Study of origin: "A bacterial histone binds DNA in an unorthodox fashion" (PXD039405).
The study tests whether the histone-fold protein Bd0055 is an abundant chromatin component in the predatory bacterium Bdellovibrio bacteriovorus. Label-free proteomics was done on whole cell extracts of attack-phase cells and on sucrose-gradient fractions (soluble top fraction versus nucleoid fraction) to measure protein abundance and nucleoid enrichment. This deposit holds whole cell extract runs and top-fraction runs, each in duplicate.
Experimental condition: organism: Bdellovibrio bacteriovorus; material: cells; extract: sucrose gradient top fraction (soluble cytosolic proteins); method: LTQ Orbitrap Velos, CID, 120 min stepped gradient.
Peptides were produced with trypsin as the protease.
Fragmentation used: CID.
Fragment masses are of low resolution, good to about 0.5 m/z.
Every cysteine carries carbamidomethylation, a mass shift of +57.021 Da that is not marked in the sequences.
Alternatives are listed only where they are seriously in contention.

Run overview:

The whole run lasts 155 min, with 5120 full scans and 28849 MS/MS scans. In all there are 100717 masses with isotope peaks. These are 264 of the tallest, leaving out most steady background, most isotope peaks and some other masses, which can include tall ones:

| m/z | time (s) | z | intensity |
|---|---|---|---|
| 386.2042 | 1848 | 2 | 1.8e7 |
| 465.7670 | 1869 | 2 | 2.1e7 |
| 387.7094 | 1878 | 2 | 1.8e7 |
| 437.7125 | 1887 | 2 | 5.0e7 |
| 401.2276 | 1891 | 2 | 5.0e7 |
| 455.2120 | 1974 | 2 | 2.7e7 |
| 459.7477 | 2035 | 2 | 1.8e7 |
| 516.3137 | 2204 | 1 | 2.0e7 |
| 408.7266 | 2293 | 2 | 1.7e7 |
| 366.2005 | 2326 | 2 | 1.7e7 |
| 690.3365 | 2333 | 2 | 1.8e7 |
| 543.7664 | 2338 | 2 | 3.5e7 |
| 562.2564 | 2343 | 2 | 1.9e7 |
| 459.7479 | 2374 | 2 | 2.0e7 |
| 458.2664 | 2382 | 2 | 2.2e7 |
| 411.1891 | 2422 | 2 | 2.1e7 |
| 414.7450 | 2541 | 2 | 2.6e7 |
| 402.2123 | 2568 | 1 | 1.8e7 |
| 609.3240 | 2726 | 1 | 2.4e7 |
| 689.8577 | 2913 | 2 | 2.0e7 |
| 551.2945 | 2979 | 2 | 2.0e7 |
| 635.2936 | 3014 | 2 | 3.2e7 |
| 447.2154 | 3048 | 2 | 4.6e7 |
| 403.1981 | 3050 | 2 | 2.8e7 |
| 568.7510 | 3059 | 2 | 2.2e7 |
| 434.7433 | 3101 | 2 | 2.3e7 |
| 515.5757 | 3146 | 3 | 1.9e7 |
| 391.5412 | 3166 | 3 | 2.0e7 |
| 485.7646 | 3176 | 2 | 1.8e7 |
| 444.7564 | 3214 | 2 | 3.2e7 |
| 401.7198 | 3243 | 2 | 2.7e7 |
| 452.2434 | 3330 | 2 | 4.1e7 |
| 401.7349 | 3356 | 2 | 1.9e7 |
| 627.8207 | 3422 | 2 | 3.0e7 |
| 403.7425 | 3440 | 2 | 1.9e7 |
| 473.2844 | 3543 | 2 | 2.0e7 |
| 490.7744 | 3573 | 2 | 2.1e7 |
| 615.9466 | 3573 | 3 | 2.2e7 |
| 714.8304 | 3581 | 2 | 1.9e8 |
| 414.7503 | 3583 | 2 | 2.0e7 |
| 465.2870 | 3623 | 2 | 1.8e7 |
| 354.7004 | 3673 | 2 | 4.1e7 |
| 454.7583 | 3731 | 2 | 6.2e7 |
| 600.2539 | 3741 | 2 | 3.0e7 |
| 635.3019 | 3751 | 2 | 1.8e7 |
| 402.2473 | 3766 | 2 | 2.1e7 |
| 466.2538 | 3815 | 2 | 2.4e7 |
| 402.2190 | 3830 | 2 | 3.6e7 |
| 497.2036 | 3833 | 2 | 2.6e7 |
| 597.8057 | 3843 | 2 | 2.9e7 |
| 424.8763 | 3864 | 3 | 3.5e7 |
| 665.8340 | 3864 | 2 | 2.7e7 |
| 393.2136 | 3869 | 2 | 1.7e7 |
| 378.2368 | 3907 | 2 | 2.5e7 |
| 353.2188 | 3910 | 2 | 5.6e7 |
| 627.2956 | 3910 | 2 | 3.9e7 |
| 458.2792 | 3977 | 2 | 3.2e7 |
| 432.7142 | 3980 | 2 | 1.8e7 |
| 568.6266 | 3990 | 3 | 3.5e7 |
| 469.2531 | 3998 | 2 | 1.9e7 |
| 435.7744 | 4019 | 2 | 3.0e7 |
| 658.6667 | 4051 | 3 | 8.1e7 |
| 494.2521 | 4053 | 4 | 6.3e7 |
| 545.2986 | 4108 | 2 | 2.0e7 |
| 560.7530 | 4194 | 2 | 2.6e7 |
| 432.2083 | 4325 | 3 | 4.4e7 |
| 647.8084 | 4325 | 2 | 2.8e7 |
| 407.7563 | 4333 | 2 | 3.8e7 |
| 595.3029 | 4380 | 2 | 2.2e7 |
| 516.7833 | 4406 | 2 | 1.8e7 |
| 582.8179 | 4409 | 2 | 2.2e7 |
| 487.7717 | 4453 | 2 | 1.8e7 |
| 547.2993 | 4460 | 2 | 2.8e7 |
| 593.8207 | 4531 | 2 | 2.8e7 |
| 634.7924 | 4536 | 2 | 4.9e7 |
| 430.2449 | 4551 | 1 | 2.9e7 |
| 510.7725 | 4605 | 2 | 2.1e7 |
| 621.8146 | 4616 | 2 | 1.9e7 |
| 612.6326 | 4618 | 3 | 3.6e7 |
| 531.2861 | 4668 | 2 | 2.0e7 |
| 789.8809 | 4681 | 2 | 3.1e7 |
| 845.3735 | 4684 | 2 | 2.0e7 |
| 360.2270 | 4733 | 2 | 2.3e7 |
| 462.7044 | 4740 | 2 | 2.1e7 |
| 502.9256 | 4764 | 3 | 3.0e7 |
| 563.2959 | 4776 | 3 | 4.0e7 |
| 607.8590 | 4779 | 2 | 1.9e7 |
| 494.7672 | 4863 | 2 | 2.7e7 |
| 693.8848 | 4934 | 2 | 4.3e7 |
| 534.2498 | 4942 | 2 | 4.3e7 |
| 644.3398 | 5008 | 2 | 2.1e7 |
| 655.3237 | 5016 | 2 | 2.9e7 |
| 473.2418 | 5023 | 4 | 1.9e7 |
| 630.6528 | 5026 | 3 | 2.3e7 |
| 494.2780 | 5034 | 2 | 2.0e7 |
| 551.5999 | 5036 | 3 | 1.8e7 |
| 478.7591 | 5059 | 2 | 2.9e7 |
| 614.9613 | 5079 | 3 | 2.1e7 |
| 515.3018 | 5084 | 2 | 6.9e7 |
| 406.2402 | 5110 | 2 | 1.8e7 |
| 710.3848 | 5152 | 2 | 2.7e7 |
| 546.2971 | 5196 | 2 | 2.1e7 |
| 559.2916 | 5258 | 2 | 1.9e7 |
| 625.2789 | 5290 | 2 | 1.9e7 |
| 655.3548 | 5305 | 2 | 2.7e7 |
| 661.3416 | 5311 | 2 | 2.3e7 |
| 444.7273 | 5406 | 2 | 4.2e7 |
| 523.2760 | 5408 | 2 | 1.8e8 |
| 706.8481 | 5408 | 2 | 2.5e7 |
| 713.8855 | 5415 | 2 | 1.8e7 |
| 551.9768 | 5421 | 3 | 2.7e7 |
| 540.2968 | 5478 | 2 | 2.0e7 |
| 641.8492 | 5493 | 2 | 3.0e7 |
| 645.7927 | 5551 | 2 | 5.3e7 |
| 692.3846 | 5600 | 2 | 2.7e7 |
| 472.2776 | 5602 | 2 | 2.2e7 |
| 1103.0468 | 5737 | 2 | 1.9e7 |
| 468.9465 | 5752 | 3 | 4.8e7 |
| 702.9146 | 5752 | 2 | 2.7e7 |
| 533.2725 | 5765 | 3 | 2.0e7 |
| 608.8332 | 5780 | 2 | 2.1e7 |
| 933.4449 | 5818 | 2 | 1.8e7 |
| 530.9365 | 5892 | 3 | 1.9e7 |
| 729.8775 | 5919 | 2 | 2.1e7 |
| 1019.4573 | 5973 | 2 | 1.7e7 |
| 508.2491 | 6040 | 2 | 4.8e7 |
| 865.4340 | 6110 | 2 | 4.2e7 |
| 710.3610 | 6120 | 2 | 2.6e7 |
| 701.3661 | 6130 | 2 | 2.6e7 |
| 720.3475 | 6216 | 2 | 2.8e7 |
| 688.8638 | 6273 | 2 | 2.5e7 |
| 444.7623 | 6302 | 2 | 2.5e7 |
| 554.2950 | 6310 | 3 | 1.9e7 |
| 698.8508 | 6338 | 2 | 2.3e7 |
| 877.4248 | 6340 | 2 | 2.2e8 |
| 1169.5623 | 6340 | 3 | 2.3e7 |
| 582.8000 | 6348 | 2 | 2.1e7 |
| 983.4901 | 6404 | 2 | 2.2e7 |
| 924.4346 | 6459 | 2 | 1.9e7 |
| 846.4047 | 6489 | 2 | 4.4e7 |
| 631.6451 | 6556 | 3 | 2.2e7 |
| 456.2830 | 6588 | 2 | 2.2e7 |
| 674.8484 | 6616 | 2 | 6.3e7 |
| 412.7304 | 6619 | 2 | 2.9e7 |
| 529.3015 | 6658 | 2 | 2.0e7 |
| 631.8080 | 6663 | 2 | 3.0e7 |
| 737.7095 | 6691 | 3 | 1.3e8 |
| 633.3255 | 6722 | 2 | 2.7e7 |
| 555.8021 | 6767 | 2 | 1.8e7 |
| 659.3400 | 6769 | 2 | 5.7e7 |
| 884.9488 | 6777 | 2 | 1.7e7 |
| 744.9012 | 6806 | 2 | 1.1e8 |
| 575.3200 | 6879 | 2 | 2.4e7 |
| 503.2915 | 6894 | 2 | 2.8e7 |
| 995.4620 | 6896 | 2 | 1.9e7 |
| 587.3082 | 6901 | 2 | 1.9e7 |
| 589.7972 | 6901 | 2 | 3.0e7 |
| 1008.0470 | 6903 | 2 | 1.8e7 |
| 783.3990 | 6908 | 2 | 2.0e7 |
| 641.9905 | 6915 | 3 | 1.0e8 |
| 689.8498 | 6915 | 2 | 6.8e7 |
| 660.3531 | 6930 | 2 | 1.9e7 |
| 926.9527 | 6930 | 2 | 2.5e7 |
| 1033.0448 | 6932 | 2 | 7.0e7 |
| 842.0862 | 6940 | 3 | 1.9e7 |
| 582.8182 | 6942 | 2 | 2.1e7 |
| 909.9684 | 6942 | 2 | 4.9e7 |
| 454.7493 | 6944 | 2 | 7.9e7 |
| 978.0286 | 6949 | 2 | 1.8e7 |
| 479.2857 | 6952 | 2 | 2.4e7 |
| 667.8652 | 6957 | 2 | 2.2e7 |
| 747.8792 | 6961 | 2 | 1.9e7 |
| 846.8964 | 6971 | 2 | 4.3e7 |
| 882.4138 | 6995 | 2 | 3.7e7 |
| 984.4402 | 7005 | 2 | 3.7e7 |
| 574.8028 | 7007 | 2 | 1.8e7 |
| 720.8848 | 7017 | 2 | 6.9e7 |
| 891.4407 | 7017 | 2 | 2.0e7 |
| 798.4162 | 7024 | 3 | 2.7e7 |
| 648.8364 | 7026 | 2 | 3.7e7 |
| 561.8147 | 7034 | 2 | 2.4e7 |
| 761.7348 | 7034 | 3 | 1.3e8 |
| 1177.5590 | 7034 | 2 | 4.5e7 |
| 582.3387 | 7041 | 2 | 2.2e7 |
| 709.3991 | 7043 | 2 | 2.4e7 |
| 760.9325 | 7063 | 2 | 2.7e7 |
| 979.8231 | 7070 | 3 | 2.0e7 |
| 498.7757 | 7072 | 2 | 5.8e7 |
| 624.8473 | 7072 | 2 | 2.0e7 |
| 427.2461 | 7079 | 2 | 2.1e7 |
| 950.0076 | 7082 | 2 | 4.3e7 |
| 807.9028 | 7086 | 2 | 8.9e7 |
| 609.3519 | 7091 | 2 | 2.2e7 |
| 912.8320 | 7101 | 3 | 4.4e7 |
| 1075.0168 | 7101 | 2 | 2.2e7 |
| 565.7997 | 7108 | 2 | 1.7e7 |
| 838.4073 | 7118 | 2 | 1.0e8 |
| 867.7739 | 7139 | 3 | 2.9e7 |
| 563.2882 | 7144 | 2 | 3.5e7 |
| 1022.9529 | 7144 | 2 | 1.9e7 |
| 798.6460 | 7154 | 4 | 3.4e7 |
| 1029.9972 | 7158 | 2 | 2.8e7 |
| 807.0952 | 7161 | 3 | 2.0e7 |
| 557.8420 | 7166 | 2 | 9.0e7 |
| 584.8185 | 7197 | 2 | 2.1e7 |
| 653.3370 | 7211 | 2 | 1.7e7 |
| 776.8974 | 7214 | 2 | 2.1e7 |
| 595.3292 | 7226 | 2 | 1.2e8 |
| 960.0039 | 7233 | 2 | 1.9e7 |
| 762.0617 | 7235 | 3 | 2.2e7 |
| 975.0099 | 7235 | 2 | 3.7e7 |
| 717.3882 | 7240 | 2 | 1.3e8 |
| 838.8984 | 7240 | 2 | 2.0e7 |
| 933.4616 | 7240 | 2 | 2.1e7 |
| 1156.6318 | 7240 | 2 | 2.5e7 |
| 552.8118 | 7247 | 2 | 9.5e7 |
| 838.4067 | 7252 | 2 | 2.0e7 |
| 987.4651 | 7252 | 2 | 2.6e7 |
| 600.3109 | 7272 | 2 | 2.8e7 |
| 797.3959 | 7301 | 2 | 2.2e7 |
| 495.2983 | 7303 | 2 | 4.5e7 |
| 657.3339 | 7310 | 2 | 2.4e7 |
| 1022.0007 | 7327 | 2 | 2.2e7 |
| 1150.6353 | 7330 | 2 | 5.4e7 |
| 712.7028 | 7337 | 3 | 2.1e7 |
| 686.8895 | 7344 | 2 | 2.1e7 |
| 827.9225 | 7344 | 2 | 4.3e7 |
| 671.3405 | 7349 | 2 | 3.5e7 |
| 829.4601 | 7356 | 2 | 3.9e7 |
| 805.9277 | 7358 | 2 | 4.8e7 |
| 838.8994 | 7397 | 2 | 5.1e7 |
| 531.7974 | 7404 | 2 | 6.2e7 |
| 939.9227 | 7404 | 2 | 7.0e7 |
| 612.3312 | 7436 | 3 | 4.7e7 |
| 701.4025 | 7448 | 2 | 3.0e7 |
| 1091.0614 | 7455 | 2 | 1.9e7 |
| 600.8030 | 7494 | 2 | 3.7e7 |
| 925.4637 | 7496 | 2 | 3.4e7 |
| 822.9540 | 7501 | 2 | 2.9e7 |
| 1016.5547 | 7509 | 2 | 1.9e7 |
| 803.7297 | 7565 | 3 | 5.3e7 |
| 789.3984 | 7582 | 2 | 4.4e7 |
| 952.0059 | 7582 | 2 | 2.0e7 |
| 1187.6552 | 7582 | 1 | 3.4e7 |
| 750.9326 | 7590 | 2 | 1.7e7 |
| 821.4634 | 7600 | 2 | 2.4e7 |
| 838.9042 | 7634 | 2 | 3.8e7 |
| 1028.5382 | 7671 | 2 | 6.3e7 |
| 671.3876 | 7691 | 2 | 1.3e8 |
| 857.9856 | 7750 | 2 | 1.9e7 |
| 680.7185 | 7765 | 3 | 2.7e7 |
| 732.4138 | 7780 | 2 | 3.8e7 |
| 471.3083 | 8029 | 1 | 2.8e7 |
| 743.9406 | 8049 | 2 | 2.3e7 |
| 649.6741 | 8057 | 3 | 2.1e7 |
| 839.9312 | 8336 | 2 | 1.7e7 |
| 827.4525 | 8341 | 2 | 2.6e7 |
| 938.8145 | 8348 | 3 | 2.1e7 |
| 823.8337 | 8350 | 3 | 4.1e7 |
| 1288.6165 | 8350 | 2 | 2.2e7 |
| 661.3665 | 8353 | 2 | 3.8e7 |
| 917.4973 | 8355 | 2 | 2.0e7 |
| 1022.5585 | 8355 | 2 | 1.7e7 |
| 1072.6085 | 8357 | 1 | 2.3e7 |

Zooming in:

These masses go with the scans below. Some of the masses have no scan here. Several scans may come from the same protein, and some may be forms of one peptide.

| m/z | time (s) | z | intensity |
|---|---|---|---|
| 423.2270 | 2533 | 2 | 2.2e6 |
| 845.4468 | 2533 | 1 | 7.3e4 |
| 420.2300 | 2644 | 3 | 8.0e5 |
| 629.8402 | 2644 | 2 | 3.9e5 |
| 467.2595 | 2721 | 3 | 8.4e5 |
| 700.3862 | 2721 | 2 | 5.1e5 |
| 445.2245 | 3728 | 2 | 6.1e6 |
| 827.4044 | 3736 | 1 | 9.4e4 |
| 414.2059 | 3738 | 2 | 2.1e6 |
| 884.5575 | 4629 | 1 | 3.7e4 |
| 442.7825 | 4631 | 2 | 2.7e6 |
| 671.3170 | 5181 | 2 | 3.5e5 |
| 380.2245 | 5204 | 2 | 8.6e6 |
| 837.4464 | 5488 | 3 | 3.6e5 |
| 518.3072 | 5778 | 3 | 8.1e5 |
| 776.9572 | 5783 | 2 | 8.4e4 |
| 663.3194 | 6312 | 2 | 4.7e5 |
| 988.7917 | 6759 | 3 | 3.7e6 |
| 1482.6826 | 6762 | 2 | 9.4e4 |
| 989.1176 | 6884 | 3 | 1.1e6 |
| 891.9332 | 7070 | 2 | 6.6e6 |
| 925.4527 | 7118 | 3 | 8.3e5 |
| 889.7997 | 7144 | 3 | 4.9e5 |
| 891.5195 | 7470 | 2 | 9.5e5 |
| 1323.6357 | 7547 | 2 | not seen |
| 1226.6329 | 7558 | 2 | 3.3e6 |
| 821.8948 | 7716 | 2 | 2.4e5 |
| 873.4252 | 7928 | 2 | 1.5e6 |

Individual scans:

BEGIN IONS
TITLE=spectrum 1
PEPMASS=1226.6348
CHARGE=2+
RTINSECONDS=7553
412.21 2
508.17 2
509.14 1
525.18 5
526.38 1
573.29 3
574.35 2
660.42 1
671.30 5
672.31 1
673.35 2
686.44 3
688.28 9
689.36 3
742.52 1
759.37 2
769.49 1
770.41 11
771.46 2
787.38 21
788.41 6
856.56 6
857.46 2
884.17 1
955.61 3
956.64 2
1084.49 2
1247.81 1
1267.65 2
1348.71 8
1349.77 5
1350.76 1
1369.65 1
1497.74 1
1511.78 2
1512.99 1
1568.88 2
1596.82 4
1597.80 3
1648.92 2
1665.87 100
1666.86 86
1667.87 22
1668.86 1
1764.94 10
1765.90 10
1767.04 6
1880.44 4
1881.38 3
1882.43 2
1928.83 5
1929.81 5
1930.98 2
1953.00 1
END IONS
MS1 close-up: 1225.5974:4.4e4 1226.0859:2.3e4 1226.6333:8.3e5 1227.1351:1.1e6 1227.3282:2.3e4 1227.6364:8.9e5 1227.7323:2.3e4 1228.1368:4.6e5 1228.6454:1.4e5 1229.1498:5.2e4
Possible identities:
#1 NPEAIYVPGYYTEVGLIAQQAR, secure, 99%
Ions assigned: b4 = 412.21, b5 = 525.18, y5 = 573.29, y5 iso1 = 574.35, b6-NH3 = 671.30, b6-NH3 iso1 = 672.31, y6 = 686.44, b6 = 688.28, b6 iso1 = 689.36, a7 = 759.37, b7-NH3 = 770.41, b7-NH3 iso1 = 771.46, b7 = 787.38, b7 iso1 = 788.41, y9 = 955.61, y9 iso1 = 956.64, y10 = 1084.49, b11 = 1267.65, y12 = 1348.71, y12 iso1 = 1349.77, b13 = 1497.74, y13 = 1511.78, b14 = 1596.82, b14 iso1 = 1597.80, y15-NH3 = 1648.92, y15 = 1665.87, y15 iso1 = 1666.86, y16 = 1764.94, y16 iso1 = 1765.90

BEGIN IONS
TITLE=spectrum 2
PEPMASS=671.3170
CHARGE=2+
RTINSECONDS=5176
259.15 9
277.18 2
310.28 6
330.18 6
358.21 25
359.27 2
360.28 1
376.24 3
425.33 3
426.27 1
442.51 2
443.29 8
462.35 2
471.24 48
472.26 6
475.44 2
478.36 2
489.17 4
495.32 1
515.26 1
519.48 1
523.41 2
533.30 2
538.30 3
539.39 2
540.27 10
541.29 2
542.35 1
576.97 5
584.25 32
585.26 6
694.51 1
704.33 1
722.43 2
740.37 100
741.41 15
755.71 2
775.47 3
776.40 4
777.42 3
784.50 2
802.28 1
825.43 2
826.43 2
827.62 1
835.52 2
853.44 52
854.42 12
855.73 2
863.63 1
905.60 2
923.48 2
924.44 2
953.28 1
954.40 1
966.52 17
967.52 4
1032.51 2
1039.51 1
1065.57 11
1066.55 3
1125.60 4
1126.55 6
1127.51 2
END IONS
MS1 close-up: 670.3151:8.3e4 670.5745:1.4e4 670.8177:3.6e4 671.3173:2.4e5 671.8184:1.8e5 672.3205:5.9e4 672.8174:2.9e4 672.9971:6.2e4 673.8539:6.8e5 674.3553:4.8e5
Possible identities:
#1 EM(ox)VLLAEDDYK, secure, 99%
Ions assigned: b2-H2O = 259.15, y2 = 310.28, b3-H2O = 358.21, b3-H2O iso1 = 359.27, b3 = 376.24, y3 = 425.33, b4-H2O = 471.24, b4 = 489.17, y4 = 540.27, y4 iso1 = 541.29, b5-H2O = 584.25, b5-H2O iso1 = 585.26, y6-H2O = 722.43, y6 = 740.37, y6 iso1 = 741.41, y7 = 853.44, y7 iso1 = 854.42, y8 = 966.52, y8 iso1 = 967.52, b9 = 1032.51, y9 = 1065.57, y9 iso1 = 1066.55

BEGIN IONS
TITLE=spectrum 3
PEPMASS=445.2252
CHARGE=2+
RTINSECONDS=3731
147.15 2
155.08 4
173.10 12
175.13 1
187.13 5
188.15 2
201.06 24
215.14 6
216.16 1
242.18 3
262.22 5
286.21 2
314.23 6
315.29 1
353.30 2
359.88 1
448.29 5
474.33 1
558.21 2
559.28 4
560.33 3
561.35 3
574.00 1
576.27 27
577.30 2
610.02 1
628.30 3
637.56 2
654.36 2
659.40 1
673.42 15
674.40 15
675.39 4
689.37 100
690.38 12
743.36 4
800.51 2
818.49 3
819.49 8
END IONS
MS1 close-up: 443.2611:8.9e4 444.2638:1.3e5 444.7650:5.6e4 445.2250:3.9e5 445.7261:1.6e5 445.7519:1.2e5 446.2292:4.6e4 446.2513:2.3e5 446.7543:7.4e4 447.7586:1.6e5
Possible identities:
#1 AELQWDK, secure, 98%
Ions assigned: y1 = 147.15, a2 = 173.10, b2 = 201.06, y2 = 262.22, a3 = 286.21, b3 = 314.23, y3 = 448.29, y4-H2O = 558.21, y4-NH3 = 559.28, y4 = 576.27, y4 iso1 = 577.30, b5 = 628.30, y5 = 689.37, y5 iso1 = 690.38, b6 = 743.36, y6 = 818.49

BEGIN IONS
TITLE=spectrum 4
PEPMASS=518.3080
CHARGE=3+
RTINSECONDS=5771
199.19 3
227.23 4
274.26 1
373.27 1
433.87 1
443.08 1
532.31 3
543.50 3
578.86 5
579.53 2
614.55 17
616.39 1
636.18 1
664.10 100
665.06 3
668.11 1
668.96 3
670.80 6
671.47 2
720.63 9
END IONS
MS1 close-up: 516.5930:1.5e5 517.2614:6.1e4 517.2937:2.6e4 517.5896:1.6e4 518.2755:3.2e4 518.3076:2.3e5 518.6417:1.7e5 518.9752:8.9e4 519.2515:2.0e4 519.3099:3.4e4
Possible identities:
#1 ILVAAIERAPDLSGK, secure, 99%
Ions assigned: a2 = 199.19, b2 = 227.23, y10^2+ = 543.50, y11^2+ = 578.86, y12^2+ = 614.55, y13^2+ = 664.10, y14^2+ = 720.63

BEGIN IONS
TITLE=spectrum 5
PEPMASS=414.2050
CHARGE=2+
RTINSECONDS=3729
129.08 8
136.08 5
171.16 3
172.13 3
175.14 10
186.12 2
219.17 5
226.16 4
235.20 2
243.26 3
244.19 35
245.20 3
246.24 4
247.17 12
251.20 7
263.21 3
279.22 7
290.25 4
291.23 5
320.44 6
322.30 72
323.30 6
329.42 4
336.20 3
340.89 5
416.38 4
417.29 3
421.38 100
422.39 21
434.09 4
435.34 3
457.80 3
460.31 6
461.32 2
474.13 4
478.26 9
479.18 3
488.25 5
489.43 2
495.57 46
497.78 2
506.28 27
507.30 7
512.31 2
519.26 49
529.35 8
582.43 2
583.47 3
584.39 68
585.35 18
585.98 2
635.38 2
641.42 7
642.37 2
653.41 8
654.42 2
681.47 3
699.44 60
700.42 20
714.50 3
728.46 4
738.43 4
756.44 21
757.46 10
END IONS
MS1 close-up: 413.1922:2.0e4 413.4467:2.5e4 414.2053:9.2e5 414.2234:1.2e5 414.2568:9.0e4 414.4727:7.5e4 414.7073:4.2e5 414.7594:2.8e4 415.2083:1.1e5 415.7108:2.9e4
Possible identities:
#1 AGDYVFR, secure, 99%
Ions assigned: b2 = 129.08, Imm-Y = 136.08, y1 = 175.14, b3-H2O = 226.16, b3 = 244.19, y2 = 322.30, y3 = 421.38, y3 iso1 = 422.39, a5 = 478.26, b5-H2O = 488.25, b5-H2O iso1 = 489.43, b5 = 506.28, b5 iso1 = 507.30, y4 = 584.39, y4 iso1 = 585.35, b6-H2O = 635.38, b6 = 653.41, b6 iso1 = 654.42, y5-H2O = 681.47, y5 = 699.44, y5 iso1 = 700.42, y6-H2O = 738.43, y6 = 756.44, y6 iso1 = 757.46

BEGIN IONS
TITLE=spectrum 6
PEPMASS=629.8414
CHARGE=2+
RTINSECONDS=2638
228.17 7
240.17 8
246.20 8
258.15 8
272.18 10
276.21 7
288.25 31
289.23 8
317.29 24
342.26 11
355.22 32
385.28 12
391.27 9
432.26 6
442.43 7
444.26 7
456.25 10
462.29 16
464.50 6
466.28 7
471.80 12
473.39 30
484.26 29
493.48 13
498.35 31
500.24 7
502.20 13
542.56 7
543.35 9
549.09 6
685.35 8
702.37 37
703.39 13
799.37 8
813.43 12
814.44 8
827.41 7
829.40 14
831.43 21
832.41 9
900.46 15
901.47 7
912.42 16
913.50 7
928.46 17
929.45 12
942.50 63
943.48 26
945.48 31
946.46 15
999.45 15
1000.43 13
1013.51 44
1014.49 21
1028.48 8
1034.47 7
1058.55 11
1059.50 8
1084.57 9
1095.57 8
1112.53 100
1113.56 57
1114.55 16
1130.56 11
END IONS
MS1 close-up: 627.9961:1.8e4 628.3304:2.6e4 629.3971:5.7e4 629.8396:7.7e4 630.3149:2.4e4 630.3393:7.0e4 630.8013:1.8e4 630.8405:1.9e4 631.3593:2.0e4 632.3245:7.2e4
Possible identities:
#1 ISLNENRDAVK, secure, 99%
Ions assigned: y2-H2O = 228.17, y2 = 246.20, y3 = 317.29, y4 = 432.26, b8^2+ = 471.80, y8^2+ = 473.39, y6-NH3 = 685.35, y6 = 702.37, y6 iso1 = 703.39, y7-H2O = 813.43, b7 = 827.41, y7 = 831.43, y7 iso1 = 832.41, y8-NH3 = 928.46, y8-NH3 iso1 = 929.45, b8 = 942.50, b8 iso1 = 943.48, y8 = 945.48, y8 iso1 = 946.46, b9 = 1013.51, b9 iso1 = 1014.49, y9 = 1058.55, y9 iso1 = 1059.50, a10 = 1084.57, b10-NH3 = 1095.57, b10 = 1112.53, b10 iso1 = 1113.56

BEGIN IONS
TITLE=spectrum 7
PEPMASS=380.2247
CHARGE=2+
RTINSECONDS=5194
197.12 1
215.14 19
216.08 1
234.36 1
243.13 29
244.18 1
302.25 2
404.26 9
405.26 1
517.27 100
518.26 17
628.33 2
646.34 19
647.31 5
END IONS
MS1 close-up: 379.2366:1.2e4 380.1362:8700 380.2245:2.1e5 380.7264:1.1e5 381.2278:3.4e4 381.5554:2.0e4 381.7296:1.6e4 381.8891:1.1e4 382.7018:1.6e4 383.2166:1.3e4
Possible identities: unassigned

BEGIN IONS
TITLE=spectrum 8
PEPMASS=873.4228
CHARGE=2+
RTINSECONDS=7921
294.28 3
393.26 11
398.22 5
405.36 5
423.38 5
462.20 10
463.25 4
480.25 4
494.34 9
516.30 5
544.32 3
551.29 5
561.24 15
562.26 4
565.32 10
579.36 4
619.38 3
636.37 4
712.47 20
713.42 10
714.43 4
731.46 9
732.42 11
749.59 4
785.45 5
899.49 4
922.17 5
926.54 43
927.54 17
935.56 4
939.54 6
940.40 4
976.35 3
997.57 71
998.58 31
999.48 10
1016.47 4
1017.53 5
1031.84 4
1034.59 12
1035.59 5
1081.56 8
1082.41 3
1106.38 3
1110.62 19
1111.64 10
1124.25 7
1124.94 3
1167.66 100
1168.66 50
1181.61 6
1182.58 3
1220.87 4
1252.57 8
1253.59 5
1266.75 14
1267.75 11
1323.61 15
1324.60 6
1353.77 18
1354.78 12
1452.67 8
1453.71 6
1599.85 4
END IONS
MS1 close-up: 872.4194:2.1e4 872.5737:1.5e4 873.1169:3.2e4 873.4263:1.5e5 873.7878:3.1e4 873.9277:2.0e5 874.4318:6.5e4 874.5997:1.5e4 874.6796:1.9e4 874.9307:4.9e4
Possible identities:
#1 NDYSVGLADVFAAEFK, secure, 99%
Ions assigned: y2 = 294.28, b3 = 393.26, y3-H2O = 405.36, y3 = 423.38, b4-H2O = 462.20, b4 = 480.25, y4 = 494.34, a5 = 551.29, b5-H2O = 561.24, y5 = 565.32, b5 = 579.36, b6-NH3 = 619.38, b6 = 636.37, y6 = 712.47, y6 iso1 = 713.42, b7-H2O = 731.46, b7-NH3 = 732.42, y8 = 926.54, y8 iso1 = 927.54, b9 = 935.56, y9 = 997.57, y9 iso1 = 998.58, b10-H2O = 1016.47, b10-NH3 = 1017.53, b10 = 1034.59, b10 iso1 = 1035.59, y10 = 1110.62, y10 iso1 = 1111.64, y11 = 1167.66, y11 iso1 = 1168.66, b11 = 1181.61, b11 iso1 = 1182.58, b12 = 1252.57, b12 iso1 = 1253.59, y12 = 1266.75, y12 iso1 = 1267.75, b13 = 1323.61, b13 iso1 = 1324.60, y13 = 1353.77, y13 iso1 = 1354.78, b14 = 1452.67, b14 iso1 = 1453.71, b15 = 1599.85

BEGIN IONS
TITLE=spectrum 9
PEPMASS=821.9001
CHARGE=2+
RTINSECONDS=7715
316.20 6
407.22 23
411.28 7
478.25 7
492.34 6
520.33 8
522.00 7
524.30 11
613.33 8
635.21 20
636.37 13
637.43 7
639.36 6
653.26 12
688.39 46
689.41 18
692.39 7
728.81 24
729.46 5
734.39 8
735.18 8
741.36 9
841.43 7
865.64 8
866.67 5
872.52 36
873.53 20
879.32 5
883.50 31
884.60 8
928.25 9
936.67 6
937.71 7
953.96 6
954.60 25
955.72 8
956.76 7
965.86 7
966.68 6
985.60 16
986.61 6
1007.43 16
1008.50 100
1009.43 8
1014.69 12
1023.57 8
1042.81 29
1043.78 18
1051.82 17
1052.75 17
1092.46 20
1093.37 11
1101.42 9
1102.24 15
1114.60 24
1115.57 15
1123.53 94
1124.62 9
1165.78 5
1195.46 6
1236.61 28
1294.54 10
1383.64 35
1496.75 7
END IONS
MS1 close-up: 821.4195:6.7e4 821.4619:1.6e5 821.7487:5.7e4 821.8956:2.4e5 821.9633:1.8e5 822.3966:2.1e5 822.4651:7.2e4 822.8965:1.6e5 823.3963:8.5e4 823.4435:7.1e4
Possible identities:
#1 VCFIDPFQGMVMAK, probable, 90%
Ions assigned: b3 = 407.22, a4 = 492.34, b4 = 520.33, b5 = 635.21, y12^2+ = 692.39, b7 = 879.32, b8 = 1007.43, y9 = 1008.50, y9 iso1 = 1009.43, y10 = 1123.53, y10 iso1 = 1124.62, b10 = 1195.46, y11 = 1236.61, b11 = 1294.54, y12 = 1383.64, b13 = 1496.75

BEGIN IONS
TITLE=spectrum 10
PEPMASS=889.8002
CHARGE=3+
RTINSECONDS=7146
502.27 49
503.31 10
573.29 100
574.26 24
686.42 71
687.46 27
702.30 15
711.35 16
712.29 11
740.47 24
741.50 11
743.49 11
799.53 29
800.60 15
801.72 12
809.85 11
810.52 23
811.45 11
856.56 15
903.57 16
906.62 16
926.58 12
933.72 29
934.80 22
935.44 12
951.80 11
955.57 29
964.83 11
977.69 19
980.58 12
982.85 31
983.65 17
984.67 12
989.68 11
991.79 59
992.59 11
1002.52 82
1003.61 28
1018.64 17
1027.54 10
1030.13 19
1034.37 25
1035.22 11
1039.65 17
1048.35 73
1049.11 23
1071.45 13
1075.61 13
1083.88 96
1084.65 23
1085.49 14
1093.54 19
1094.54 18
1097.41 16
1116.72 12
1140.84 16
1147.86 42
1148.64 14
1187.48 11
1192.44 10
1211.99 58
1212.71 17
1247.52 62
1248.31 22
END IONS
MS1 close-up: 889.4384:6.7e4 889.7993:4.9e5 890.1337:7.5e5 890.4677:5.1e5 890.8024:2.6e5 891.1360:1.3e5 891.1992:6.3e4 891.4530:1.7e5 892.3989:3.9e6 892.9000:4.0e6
Against scan 1, the neutral mass is about 215.12 Da heavier. The peaks in common include scan 1's y5, y6, y9 and y10. Moved by the same mass: that scan's b5 to 740.47 (b7 here), b7 to 1002.52 (b9 here).
Possible identities:
#1 SKNPEAIYVPGYYTEVGLIAQQAR, secure, 99%
Ions assigned: y4 = 502.27, y4 iso1 = 503.31, y5 = 573.29, y5 iso1 = 574.26, y6 = 686.42, y6 iso1 = 687.46, b7 = 740.47, b7 iso1 = 741.50, y7 = 799.53, y7 iso1 = 800.60, y8 = 856.56, b16^2+ = 906.62, b17^2+ = 935.44, y9 = 955.57, b18^2+ = 991.79, b9 = 1002.52, b9 iso1 = 1003.61, b19^2+ = 1048.35, b20^2+ = 1083.88, y10 = 1084.65, y10 iso1 = 1085.49, b21^2+ = 1147.86, b22^2+ = 1211.99, b23^2+ = 1247.52

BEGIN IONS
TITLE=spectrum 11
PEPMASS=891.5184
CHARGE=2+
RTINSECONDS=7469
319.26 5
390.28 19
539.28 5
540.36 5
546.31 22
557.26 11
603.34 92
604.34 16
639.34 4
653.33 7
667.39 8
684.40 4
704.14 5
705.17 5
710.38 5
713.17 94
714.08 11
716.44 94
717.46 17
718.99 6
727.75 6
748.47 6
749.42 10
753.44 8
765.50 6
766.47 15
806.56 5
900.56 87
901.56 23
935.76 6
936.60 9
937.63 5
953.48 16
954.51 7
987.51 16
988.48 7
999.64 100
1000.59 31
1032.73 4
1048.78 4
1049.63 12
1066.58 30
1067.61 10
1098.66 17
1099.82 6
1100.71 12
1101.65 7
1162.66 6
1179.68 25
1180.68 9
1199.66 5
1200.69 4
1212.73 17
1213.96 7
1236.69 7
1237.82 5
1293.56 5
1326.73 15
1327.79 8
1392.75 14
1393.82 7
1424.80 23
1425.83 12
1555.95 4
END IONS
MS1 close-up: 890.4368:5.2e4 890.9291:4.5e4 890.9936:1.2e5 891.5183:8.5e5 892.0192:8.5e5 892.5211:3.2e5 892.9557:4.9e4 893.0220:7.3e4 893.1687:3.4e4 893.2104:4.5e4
Possible identities:
#1 LITQNNVVAIIGGVASGR, secure, 99%
Ions assigned: y3 = 319.26, y4 = 390.28, y6 = 546.31, y7 = 603.34, y7 iso1 = 604.34, b6-NH3 = 667.39, b6 = 684.40, y8 = 716.44, y8 iso1 = 717.46, y15-H2O^2+ = 718.99, b7-H2O = 765.50, b7-NH3 = 766.47, y10 = 900.56, y10 iso1 = 901.56, b9-NH3 = 936.60, b9-NH3 iso1 = 937.63, b9 = 953.48, b9 iso1 = 954.51, y11 = 999.64, y11 iso1 = 1000.59, b10-NH3 = 1049.63, b10 = 1066.58, b10 iso1 = 1067.61, y12 = 1098.66, y12 iso1 = 1099.82, b11-NH3 = 1162.66, b11 = 1179.68, b11 iso1 = 1180.68, y13 = 1212.73, b12 = 1236.69, b12 iso1 = 1237.82, y14 = 1326.73, y14 iso1 = 1327.79, b14 = 1392.75, b14 iso1 = 1393.82, y16 = 1555.95

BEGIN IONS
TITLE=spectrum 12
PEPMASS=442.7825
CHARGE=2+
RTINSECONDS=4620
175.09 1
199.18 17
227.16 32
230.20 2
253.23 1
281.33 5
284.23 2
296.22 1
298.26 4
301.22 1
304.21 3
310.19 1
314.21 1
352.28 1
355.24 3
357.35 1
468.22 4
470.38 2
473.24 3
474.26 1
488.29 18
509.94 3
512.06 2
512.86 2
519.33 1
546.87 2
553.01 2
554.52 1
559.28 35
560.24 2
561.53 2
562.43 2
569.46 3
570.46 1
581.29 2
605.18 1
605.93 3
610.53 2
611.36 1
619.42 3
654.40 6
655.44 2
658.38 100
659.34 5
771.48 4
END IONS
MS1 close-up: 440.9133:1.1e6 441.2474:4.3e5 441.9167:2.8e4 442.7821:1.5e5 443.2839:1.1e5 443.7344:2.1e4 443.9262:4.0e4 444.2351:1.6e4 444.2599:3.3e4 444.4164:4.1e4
Possible identities:
#1 ILVAAIER, secure, 99%
Ions assigned: a2 = 199.18, b2 = 227.16, a3 = 298.26, y2 = 304.21, b5 = 468.22, y4 = 488.29, y5 = 559.28, y5 iso1 = 560.24, b6 = 581.29, y6 = 658.38, y6 iso1 = 659.34, y7 = 771.48

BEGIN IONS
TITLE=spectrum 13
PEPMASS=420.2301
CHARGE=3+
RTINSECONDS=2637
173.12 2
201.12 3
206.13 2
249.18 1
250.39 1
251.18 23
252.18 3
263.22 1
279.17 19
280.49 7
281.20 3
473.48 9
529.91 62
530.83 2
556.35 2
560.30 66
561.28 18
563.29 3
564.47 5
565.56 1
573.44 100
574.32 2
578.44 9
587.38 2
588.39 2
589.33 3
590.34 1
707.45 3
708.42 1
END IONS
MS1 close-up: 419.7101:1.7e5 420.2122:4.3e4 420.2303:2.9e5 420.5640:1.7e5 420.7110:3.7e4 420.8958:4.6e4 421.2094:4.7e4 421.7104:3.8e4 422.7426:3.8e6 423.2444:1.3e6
Possible identities:
#1 ISLNENRDAVK, secure, 99%
Ions assigned: b2 = 201.12, b5^2+ = 279.17, y8^2+ = 473.48, y9^2+ = 529.91, y10-H2O^2+ = 564.47, y10^2+ = 573.44, y5 = 588.39

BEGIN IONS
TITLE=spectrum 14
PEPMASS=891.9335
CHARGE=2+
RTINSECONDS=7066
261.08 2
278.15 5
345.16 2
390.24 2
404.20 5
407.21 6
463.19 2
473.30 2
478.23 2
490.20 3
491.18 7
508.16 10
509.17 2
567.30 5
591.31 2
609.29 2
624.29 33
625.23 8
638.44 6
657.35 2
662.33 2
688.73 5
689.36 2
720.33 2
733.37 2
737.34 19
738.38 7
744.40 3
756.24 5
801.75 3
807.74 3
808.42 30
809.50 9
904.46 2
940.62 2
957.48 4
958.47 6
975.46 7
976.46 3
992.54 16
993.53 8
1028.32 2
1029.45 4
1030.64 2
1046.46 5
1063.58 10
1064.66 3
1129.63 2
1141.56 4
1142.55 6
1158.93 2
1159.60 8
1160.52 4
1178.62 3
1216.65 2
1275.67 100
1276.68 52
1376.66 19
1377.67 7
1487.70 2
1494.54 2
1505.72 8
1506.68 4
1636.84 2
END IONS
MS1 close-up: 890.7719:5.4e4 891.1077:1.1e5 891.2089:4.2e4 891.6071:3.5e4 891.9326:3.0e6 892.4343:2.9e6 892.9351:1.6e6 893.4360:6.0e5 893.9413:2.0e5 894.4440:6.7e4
Possible identities:
#1 YNETPDALAALGYDAAK, secure, 99%
Ions assigned: b2-NH3 = 261.08, b2 = 278.15, b3-NH3 = 390.24, y4 = 404.20, b3 = 407.21, b4-H2O = 490.20, b4-NH3 = 491.18, b4 = 508.16, b4 iso1 = 509.17, y5 = 567.30, y6 = 624.29, y6 iso1 = 625.23, y13^2+ = 638.44, y7 = 737.34, y7 iso1 = 738.38, y15-H2O^2+ = 744.40, y8 = 808.42, y8 iso1 = 809.50, b8 = 904.46, b9-H2O = 957.48, b9-NH3 = 958.47, b9 = 975.46, b9 iso1 = 976.46, y10 = 992.54, y10 iso1 = 993.53, b10-NH3 = 1029.45, b10-NH3 iso1 = 1030.64, b10 = 1046.46, y11 = 1063.58, y11 iso1 = 1064.66, b11-H2O = 1141.56, b11-NH3 = 1142.55, b11 = 1159.60, y12 = 1178.62, b12 = 1216.65, y13 = 1275.67, y13 iso1 = 1276.68, y14 = 1376.66, y14 iso1 = 1377.67, y15-H2O = 1487.70, b14 = 1494.54, y15 = 1505.72, y15 iso1 = 1506.68, b16 = 1636.84

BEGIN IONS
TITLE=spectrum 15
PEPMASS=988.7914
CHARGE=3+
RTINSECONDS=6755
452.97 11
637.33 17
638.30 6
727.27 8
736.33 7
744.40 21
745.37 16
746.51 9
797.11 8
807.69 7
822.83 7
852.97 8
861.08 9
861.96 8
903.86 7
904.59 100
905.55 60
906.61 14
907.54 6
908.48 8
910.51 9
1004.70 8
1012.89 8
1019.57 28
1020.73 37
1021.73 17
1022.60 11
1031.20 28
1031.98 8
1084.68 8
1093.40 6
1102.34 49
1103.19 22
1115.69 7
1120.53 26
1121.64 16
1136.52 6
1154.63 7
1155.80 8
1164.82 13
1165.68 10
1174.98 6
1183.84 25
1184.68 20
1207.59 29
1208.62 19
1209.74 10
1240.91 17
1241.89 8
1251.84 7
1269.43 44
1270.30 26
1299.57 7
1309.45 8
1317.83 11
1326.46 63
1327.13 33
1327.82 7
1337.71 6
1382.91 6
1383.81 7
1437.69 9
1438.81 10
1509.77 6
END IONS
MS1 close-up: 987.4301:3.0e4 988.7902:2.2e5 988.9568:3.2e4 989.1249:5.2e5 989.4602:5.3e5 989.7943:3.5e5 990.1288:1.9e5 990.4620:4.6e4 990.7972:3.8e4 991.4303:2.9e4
Possible identities:
#1 EAINGNYYSNHYTTESTDPAVTEFIK, secure, 99%
Ions assigned: y8^2+ = 452.97, y5 = 637.33, y5 iso1 = 638.30, y6 = 736.33, b7-H2O = 744.40, y8 = 904.59, y8 iso1 = 905.55, y9 = 1019.57, y18^2+ = 1020.73, b18^2+ = 1031.20, y19^2+ = 1102.34, y10 = 1120.53, y10 iso1 = 1121.64, b21^2+ = 1164.82, y20^2+ = 1183.84, y11 = 1207.59, y11 iso1 = 1208.62, y21^2+ = 1240.91, y22^2+ = 1269.43, y23^2+ = 1326.46, y24^2+ = 1382.91, y13 = 1437.69

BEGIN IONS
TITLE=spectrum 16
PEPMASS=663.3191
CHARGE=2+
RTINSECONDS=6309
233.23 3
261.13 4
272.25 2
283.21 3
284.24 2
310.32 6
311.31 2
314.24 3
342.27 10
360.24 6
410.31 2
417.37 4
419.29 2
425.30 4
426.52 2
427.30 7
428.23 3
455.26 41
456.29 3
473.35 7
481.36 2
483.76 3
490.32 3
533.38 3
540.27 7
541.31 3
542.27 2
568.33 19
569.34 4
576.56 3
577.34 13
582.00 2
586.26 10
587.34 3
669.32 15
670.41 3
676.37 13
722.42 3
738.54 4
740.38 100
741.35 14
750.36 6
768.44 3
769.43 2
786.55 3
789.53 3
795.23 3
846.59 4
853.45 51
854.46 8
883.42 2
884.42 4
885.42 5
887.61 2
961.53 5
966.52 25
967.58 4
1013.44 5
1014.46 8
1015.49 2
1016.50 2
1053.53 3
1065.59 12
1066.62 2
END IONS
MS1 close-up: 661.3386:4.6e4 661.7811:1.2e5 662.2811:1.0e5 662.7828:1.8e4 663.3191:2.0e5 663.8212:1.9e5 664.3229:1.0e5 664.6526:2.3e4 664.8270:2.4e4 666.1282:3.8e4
Compared with scan 2, this peptide measures about 16.00 Da lighter. Recurring here: that scan's y2, y3, y4, y6, y7, y8 and y9. Shifted by that mass: that scan's b3 to 360.24, b4 to 473.35, b9 to 1016.50.
Possible identities:
#1 EMVLLAEDDYK, secure, 99%
Ions assigned: a2 = 233.23, b2 = 261.13, y2 = 310.32, b3-H2O = 342.27, b3 = 360.24, y3 = 425.30, b4-H2O = 455.26, b4 = 473.35, y8^2+ = 483.76, y4 = 540.27, y4 iso1 = 541.31, b5-H2O = 568.33, b5-H2O iso1 = 569.34, b5 = 586.26, b5 iso1 = 587.34, y5 = 669.32, y5 iso1 = 670.41, y6-H2O = 722.42, y6 = 740.38, y6 iso1 = 741.35, b7-H2O = 768.44, b7 = 786.55, y7 = 853.45, y7 iso1 = 854.46, b8-H2O = 883.42, y8 = 966.52, y8 iso1 = 967.58, b9 = 1016.50, y9 = 1065.59, y9 iso1 = 1066.62

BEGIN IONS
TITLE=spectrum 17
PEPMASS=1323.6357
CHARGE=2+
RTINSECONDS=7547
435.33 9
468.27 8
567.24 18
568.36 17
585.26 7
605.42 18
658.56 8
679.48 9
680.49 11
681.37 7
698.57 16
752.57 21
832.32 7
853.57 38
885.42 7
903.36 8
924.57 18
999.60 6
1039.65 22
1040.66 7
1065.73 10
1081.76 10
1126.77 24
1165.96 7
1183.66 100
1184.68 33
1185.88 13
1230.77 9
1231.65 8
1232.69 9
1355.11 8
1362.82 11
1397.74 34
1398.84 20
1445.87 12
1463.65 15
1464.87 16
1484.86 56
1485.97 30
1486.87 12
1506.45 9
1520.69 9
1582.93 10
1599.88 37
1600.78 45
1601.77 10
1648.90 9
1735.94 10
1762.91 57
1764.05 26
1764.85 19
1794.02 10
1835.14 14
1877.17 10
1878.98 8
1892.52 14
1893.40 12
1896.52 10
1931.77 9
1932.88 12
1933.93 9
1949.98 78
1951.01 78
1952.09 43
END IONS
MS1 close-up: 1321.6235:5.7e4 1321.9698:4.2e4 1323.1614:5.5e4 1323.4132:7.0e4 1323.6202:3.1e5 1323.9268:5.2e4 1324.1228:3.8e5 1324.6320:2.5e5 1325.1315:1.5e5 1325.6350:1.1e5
Possible identities:
#1 ENEIVIGEYDSLTGSDATFGLSSNK, probable, 90%
Ions assigned: y4 = 435.33, b4-H2O = 468.27, b5 = 585.26, y6 = 605.42, b6-H2O = 680.49, b6 = 698.57, y7 = 752.57, y8 = 853.57, y9 = 924.57, y10 = 1039.65, y10 iso1 = 1040.66, y11 = 1126.77, y12 = 1183.66, y12 iso1 = 1184.68, b11-NH3 = 1232.69, b12 = 1362.82, y14 = 1397.74, y14 iso1 = 1398.84, b13-H2O = 1445.87, y15 = 1484.86, y15 iso1 = 1485.97, b14 = 1520.69, y16-NH3 = 1582.93, y16 = 1599.88, y16 iso1 = 1600.78, y17 = 1762.91, y17 iso1 = 1764.05, b17 = 1794.02

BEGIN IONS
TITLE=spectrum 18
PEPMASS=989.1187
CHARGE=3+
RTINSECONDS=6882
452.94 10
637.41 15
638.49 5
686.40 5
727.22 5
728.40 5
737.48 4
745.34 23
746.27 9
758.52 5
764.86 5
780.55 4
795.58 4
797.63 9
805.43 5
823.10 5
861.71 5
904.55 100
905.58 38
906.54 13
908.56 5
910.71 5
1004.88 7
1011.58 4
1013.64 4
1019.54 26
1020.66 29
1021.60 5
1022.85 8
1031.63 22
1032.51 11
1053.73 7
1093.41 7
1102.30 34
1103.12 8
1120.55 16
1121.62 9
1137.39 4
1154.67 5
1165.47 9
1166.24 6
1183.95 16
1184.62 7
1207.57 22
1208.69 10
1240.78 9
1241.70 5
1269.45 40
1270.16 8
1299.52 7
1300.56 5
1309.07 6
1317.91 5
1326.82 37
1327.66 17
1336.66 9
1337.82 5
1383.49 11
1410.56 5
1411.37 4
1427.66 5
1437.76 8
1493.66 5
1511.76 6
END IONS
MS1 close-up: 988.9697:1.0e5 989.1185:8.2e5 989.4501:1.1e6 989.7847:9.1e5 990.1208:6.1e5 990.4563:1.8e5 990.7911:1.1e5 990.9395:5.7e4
Against scan 15, this peptide measures about 0.98 Da heavier. Shared peaks include scan 15's y11, y13, y18^2+, y19^2+, y20^2+, y21^2+, y22^2+ and y23^2+.
Possible identities:
#1 EAIN(deam)GNYYSNHYTTESTDPAVTEFIK, favoured, 75%
#2 EAINGN(deam)YYSNHYTTESTDPAVTEFIK, outside chance, 15%
#3 EAINGNYYSN(deam)HYTTESTDPAVTEFIK, outside chance, 5%
Localization is not certain.
Ions assigned (top candidate): y8^2+ = 452.94, y5 = 637.41, y5 iso1 = 638.49, b7-H2O = 745.34, b13^2+ = 764.86, y8 = 904.55, y8 iso1 = 905.58, y18-H2O^2+ = 1011.58, y9 = 1019.54, y18^2+ = 1020.66, b18-H2O^2+ or b18-NH3^2+ = 1022.85, b18^2+ = 1031.63, y19^2+ = 1102.30, y10 = 1120.55, y10 iso1 = 1121.62, b21^2+ = 1165.47, y20^2+ = 1183.95, y11 = 1207.57, y11 iso1 = 1208.69, y21^2+ = 1240.78, y22^2+ = 1269.45, y23^2+ = 1326.82, y12 = 1336.66, y12 iso1 = 1337.82, y24^2+ = 1383.49, b12 = 1427.66, y13 = 1437.76

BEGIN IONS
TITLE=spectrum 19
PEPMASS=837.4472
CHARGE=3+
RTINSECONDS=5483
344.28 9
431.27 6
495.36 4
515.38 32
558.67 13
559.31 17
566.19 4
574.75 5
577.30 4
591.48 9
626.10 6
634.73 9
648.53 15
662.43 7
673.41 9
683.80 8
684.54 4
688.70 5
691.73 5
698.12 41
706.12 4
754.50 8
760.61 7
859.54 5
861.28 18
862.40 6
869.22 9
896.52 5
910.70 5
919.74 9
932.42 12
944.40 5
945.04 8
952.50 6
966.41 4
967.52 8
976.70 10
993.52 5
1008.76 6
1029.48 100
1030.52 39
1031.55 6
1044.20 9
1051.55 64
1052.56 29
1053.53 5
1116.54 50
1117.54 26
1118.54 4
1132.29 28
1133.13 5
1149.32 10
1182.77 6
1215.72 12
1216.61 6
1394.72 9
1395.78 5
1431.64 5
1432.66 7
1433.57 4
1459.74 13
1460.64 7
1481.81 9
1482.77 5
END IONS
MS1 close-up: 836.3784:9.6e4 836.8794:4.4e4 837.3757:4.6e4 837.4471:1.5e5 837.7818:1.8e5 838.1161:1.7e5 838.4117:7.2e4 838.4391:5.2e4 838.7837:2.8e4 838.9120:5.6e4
Possible identities:
#1 AAAPIAQSNKVPFVSPASTNPDVTK, secure, 99%
Ions assigned: y8^2+ = 431.27, b6 = 495.36, y10^2+ = 515.38, y11^2+ = 558.67, y5 = 559.31, b12^2+ = 574.75, b13^2+ = 648.53, y6 = 673.41, b14^2+ = 698.12, y8 = 861.28, y8 iso1 = 862.40, b18^2+ = 869.22, b19^2+ = 919.74, y9 = 932.42, y18^2+ = 944.40, b10 = 952.50, b20-H2O^2+ = 967.52, b20^2+ = 976.70, y19^2+ = 1008.76, y10 = 1029.48, y10 iso1 = 1030.52, y20^2+ = 1044.20, b11 = 1051.55, b11 iso1 = 1052.56, y11 = 1116.54, y11 iso1 = 1117.54, b23^2+ = 1132.29, y22^2+ = 1149.32, b24^2+ = 1182.77, y12 = 1215.72, y12 iso1 = 1216.61, b14 = 1394.72, b14 iso1 = 1395.78, y14 = 1459.74, y14 iso1 = 1460.64, b15 = 1481.81, b15 iso1 = 1482.77

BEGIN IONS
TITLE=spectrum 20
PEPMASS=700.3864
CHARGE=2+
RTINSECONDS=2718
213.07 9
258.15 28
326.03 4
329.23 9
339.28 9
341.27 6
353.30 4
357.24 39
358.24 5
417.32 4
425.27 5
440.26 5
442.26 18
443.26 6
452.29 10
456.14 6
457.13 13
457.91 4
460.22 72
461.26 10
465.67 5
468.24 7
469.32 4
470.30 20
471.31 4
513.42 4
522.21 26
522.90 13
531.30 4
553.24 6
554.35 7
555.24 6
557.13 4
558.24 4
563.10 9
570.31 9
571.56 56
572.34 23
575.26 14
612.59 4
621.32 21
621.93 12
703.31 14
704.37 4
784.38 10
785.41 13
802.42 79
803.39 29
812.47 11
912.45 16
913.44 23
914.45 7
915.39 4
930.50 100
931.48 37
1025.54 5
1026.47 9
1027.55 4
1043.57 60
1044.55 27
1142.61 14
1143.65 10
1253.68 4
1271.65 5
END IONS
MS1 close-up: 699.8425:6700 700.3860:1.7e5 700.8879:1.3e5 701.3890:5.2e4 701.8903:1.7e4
Possible identities:
#1 SAVVIQVDGNNRK, secure, 99%
Ions assigned: b3 = 258.15, a4 = 329.23, b4-H2O = 339.28, b4 = 357.24, b4 iso1 = 358.24, y3 = 417.32, a5 = 442.26, b5-H2O = 452.29, y8^2+ = 465.67, b5 = 470.30, b5 iso1 = 471.31, y9^2+ = 522.21, y4 = 531.30, y5-H2O = 570.31, y10^2+ = 571.56, y11^2+ = 621.32, y6 = 703.31, y6 iso1 = 704.37, y7-H2O = 784.38, y7-NH3 = 785.41, y7 = 802.42, y7 iso1 = 803.39, b8 = 812.47, y8-H2O = 912.45, y8-NH3 = 913.44, y8-NH3 iso1 = 914.45, y8 = 930.50, y8 iso1 = 931.48, y9-H2O = 1025.54, y9-NH3 = 1026.47, y9-NH3 iso1 = 1027.55, y9 = 1043.57, y9 iso1 = 1044.55, y10 = 1142.61, y10 iso1 = 1143.65, b12 = 1253.68

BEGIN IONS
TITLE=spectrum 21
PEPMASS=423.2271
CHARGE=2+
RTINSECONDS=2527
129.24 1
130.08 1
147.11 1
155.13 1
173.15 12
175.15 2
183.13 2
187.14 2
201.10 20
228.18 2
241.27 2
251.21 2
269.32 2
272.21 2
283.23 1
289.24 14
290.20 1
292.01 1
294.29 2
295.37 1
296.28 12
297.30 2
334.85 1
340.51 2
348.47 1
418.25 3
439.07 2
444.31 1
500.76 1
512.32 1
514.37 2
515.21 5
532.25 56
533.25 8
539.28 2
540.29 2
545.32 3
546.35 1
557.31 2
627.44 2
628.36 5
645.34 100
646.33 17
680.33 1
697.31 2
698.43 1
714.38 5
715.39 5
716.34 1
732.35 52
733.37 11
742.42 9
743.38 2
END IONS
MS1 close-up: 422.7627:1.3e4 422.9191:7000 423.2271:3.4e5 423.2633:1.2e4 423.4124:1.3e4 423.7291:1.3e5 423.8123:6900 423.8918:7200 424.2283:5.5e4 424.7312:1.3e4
Relative to scan 6, the neutral mass is about 413.23 Da lighter. Moved by the same mass: scan 6's y6 to 289.24 (y2 here), y7 to 418.25 (y3 here), y8 to 532.25 (y4 here), y9 to 645.34 (y5 here).
Possible identities:
#1 ISLNENR, secure, 99%
Ions assigned: a2 = 173.15, y1 = 175.15, b2-H2O = 183.13, b2 = 201.10, y2 = 289.24, b3-H2O = 296.28, y3 = 418.25, y4-NH3 = 515.21, y4 = 532.25, y4 iso1 = 533.25, b5-H2O = 539.28, b5-NH3 = 540.29, b5 = 557.31, y5-NH3 = 628.36, y5 = 645.34, y5 iso1 = 646.33, y6-H2O = 714.38, y6 = 732.35, y6 iso1 = 733.37

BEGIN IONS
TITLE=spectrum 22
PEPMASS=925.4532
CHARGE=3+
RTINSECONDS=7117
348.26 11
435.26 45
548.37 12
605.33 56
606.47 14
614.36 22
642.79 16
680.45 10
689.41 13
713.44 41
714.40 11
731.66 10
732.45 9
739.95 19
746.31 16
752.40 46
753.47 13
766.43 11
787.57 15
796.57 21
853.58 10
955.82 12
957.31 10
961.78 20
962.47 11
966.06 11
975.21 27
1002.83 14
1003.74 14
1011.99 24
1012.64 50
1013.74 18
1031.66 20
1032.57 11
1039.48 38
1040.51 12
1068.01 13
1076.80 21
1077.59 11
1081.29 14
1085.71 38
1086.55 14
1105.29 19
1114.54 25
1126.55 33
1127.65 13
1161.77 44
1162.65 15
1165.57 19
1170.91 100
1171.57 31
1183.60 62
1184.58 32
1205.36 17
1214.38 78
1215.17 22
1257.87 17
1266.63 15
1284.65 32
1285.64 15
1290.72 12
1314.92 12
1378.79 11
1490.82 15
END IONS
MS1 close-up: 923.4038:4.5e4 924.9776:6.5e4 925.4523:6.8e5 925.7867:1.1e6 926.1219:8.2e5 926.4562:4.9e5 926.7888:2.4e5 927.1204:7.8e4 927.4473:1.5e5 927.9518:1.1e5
Compared with scan 17, the neutral mass is about 128.08 Da heavier. The peaks in common include that scan's y4, y6, y7, y8, y10, y11 and y12. Shifted by that mass: scan 17's b5 to 713.44 (b6 here), b12 to 1490.82 (b13 here).
Possible identities:
#1 KENEIVIGEYDSLTGSDATFGLSSNK, secure, 99%
Ions assigned: y3 = 348.26, y4 = 435.26, y5 = 548.37, y6 = 605.33, y6 iso1 = 606.47, b5 = 614.36, y13^2+ = 642.79, b12^2+ = 689.41, b6 = 713.44, b6 iso1 = 714.40, y7 = 752.40, y7 iso1 = 753.47, b14-H2O^2+ = 787.57, b14^2+ = 796.57, y8 = 853.58, b18^2+ = 961.78, y19-H2O^2+ = 966.06, y19^2+ = 975.21, b19^2+ = 1011.99, y20^2+ = 1031.66, y10 = 1039.48, y10 iso1 = 1040.51, y21^2+ = 1081.29, b20^2+ = 1085.71, b21-H2O^2+ = 1105.29, y11 = 1126.55, y11 iso1 = 1127.65, b22-H2O^2+ = 1161.77, y12-H2O = 1165.57, b22^2+ = 1170.91, y12 = 1183.60, y12 iso1 = 1184.58, b23^2+ = 1214.38, b24^2+ = 1257.87, y13-H2O = 1266.63, y13 = 1284.65, y13 iso1 = 1285.64, b11 = 1290.72, b25^2+ or y25-H2O^2+ = 1314.92, b13 = 1490.82

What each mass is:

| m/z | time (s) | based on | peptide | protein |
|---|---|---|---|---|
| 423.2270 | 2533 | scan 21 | ISLNENR | Branched-chain amino acid ABC transporter, amino acid-binding protein (Q6MHZ9) |
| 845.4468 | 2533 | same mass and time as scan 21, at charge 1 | ISLNENR | Branched-chain amino acid ABC transporter, amino acid-binding protein (Q6MHZ9) |
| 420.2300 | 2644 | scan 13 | ISLNENRDAVK | Branched-chain amino acid ABC transporter, amino acid-binding protein (Q6MHZ9) |
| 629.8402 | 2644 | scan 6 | ISLNENRDAVK | Branched-chain amino acid ABC transporter, amino acid-binding protein (Q6MHZ9) |
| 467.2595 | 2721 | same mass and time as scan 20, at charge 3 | SAVVIQVDGNNRK | Branched-chain amino acid ABC transporter, amino acid-binding protein (Q6MHZ9) |
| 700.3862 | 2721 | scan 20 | SAVVIQVDGNNRK | Branched-chain amino acid ABC transporter, amino acid-binding protein (Q6MHZ9) |
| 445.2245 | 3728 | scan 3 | AELQWDK | Bd0338 |
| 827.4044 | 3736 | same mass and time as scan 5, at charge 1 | AGDYVFR | Branched-chain amino acid ABC transporter, amino acid-binding protein (Q6MHZ9) |
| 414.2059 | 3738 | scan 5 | AGDYVFR | Branched-chain amino acid ABC transporter, amino acid-binding protein (Q6MHZ9) |
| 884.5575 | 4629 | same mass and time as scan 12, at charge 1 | ILVAAIER | Branched-chain amino acid ABC transporter, amino acid-binding protein (Q6MHZ9) |
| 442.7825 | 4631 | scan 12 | ILVAAIER | Branched-chain amino acid ABC transporter, amino acid-binding protein (Q6MHZ9) |
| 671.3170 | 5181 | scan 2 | EM(ox)VLLAEDDYK | Bd0338 |
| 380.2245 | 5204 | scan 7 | unknown | - |
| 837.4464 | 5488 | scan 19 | AAAPIAQSNKVPFVSPASTNPDVTK | Branched-chain amino acid ABC transporter, amino acid-binding protein (Q6MHZ9) |
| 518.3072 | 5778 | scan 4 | ILVAAIERAPDLSGK | Branched-chain amino acid ABC transporter, amino acid-binding protein (Q6MHZ9) |
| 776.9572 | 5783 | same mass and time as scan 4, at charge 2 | ILVAAIERAPDLSGK | Branched-chain amino acid ABC transporter, amino acid-binding protein (Q6MHZ9) |
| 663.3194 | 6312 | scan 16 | EMVLLAEDDYK | Bd0338 |
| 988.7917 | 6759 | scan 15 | EAINGNYYSNHYTTESTDPAVTEFIK | Branched-chain amino acid ABC transporter, amino acid-binding protein (Q6MHZ9) |
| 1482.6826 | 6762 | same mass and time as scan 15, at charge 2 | EAINGNYYSNHYTTESTDPAVTEFIK | Branched-chain amino acid ABC transporter, amino acid-binding protein (Q6MHZ9) |
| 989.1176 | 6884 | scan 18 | EAIN(deam)GNYYSNHYTTESTDPAVTEFIK (site uncertain) | Branched-chain amino acid ABC transporter, amino acid-binding protein (Q6MHZ9) |
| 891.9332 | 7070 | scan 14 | YNETPDALAALGYDAAK | Branched-chain amino acid ABC transporter, amino acid-binding protein (Q6MHZ9) |
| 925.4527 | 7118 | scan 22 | KENEIVIGEYDSLTGSDATFGLSSNK | Branched-chain amino acid ABC transporter, amino acid-binding protein (Q6MHZ9) |
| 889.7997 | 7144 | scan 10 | SKNPEAIYVPGYYTEVGLIAQQAR | Branched-chain amino acid ABC transporter, amino acid-binding protein (Q6MHZ9) |
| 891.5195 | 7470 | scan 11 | LITQNNVVAIIGGVASGR | Branched-chain amino acid ABC transporter, amino acid-binding protein (Q6MHZ9) |
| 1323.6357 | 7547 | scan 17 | ENEIVIGEYDSLTGSDATFGLSSNK | Branched-chain amino acid ABC transporter, amino acid-binding protein (Q6MHZ9) |
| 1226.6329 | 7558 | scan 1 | NPEAIYVPGYYTEVGLIAQQAR | Branched-chain amino acid ABC transporter, amino acid-binding protein (Q6MHZ9) |
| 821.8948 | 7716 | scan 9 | VCFIDPFQGMVMAK | Branched-chain amino acid ABC transporter, amino acid-binding protein (Q6MHZ9) |
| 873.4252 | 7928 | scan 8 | NDYSVGLADVFAAEFK | Branched-chain amino acid ABC transporter, amino acid-binding protein (Q6MHZ9) |

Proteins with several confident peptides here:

- Scans 1, 4, 5, 6, 8, 9, 10, 11, 12, 13, 14, 15, 17, 18, 19, 20, 21 and 22: 16 peptides of Branched-chain amino acid ABC transporter, amino acid-binding protein (Bd3385, Q6MHZ9). These scans cover residues 21-46, 87-104, 107-152, 171-186, 214-237, 262-287, 293-324 and 343-366 of its 373 residues.
- Scans 2, 3 and 16: 2 peptides of Nucleotide-binding protein Bd0338 (Bd0338, Q6MQW5). These scans cover residues 37-43 and 45-55 of its 161 residues.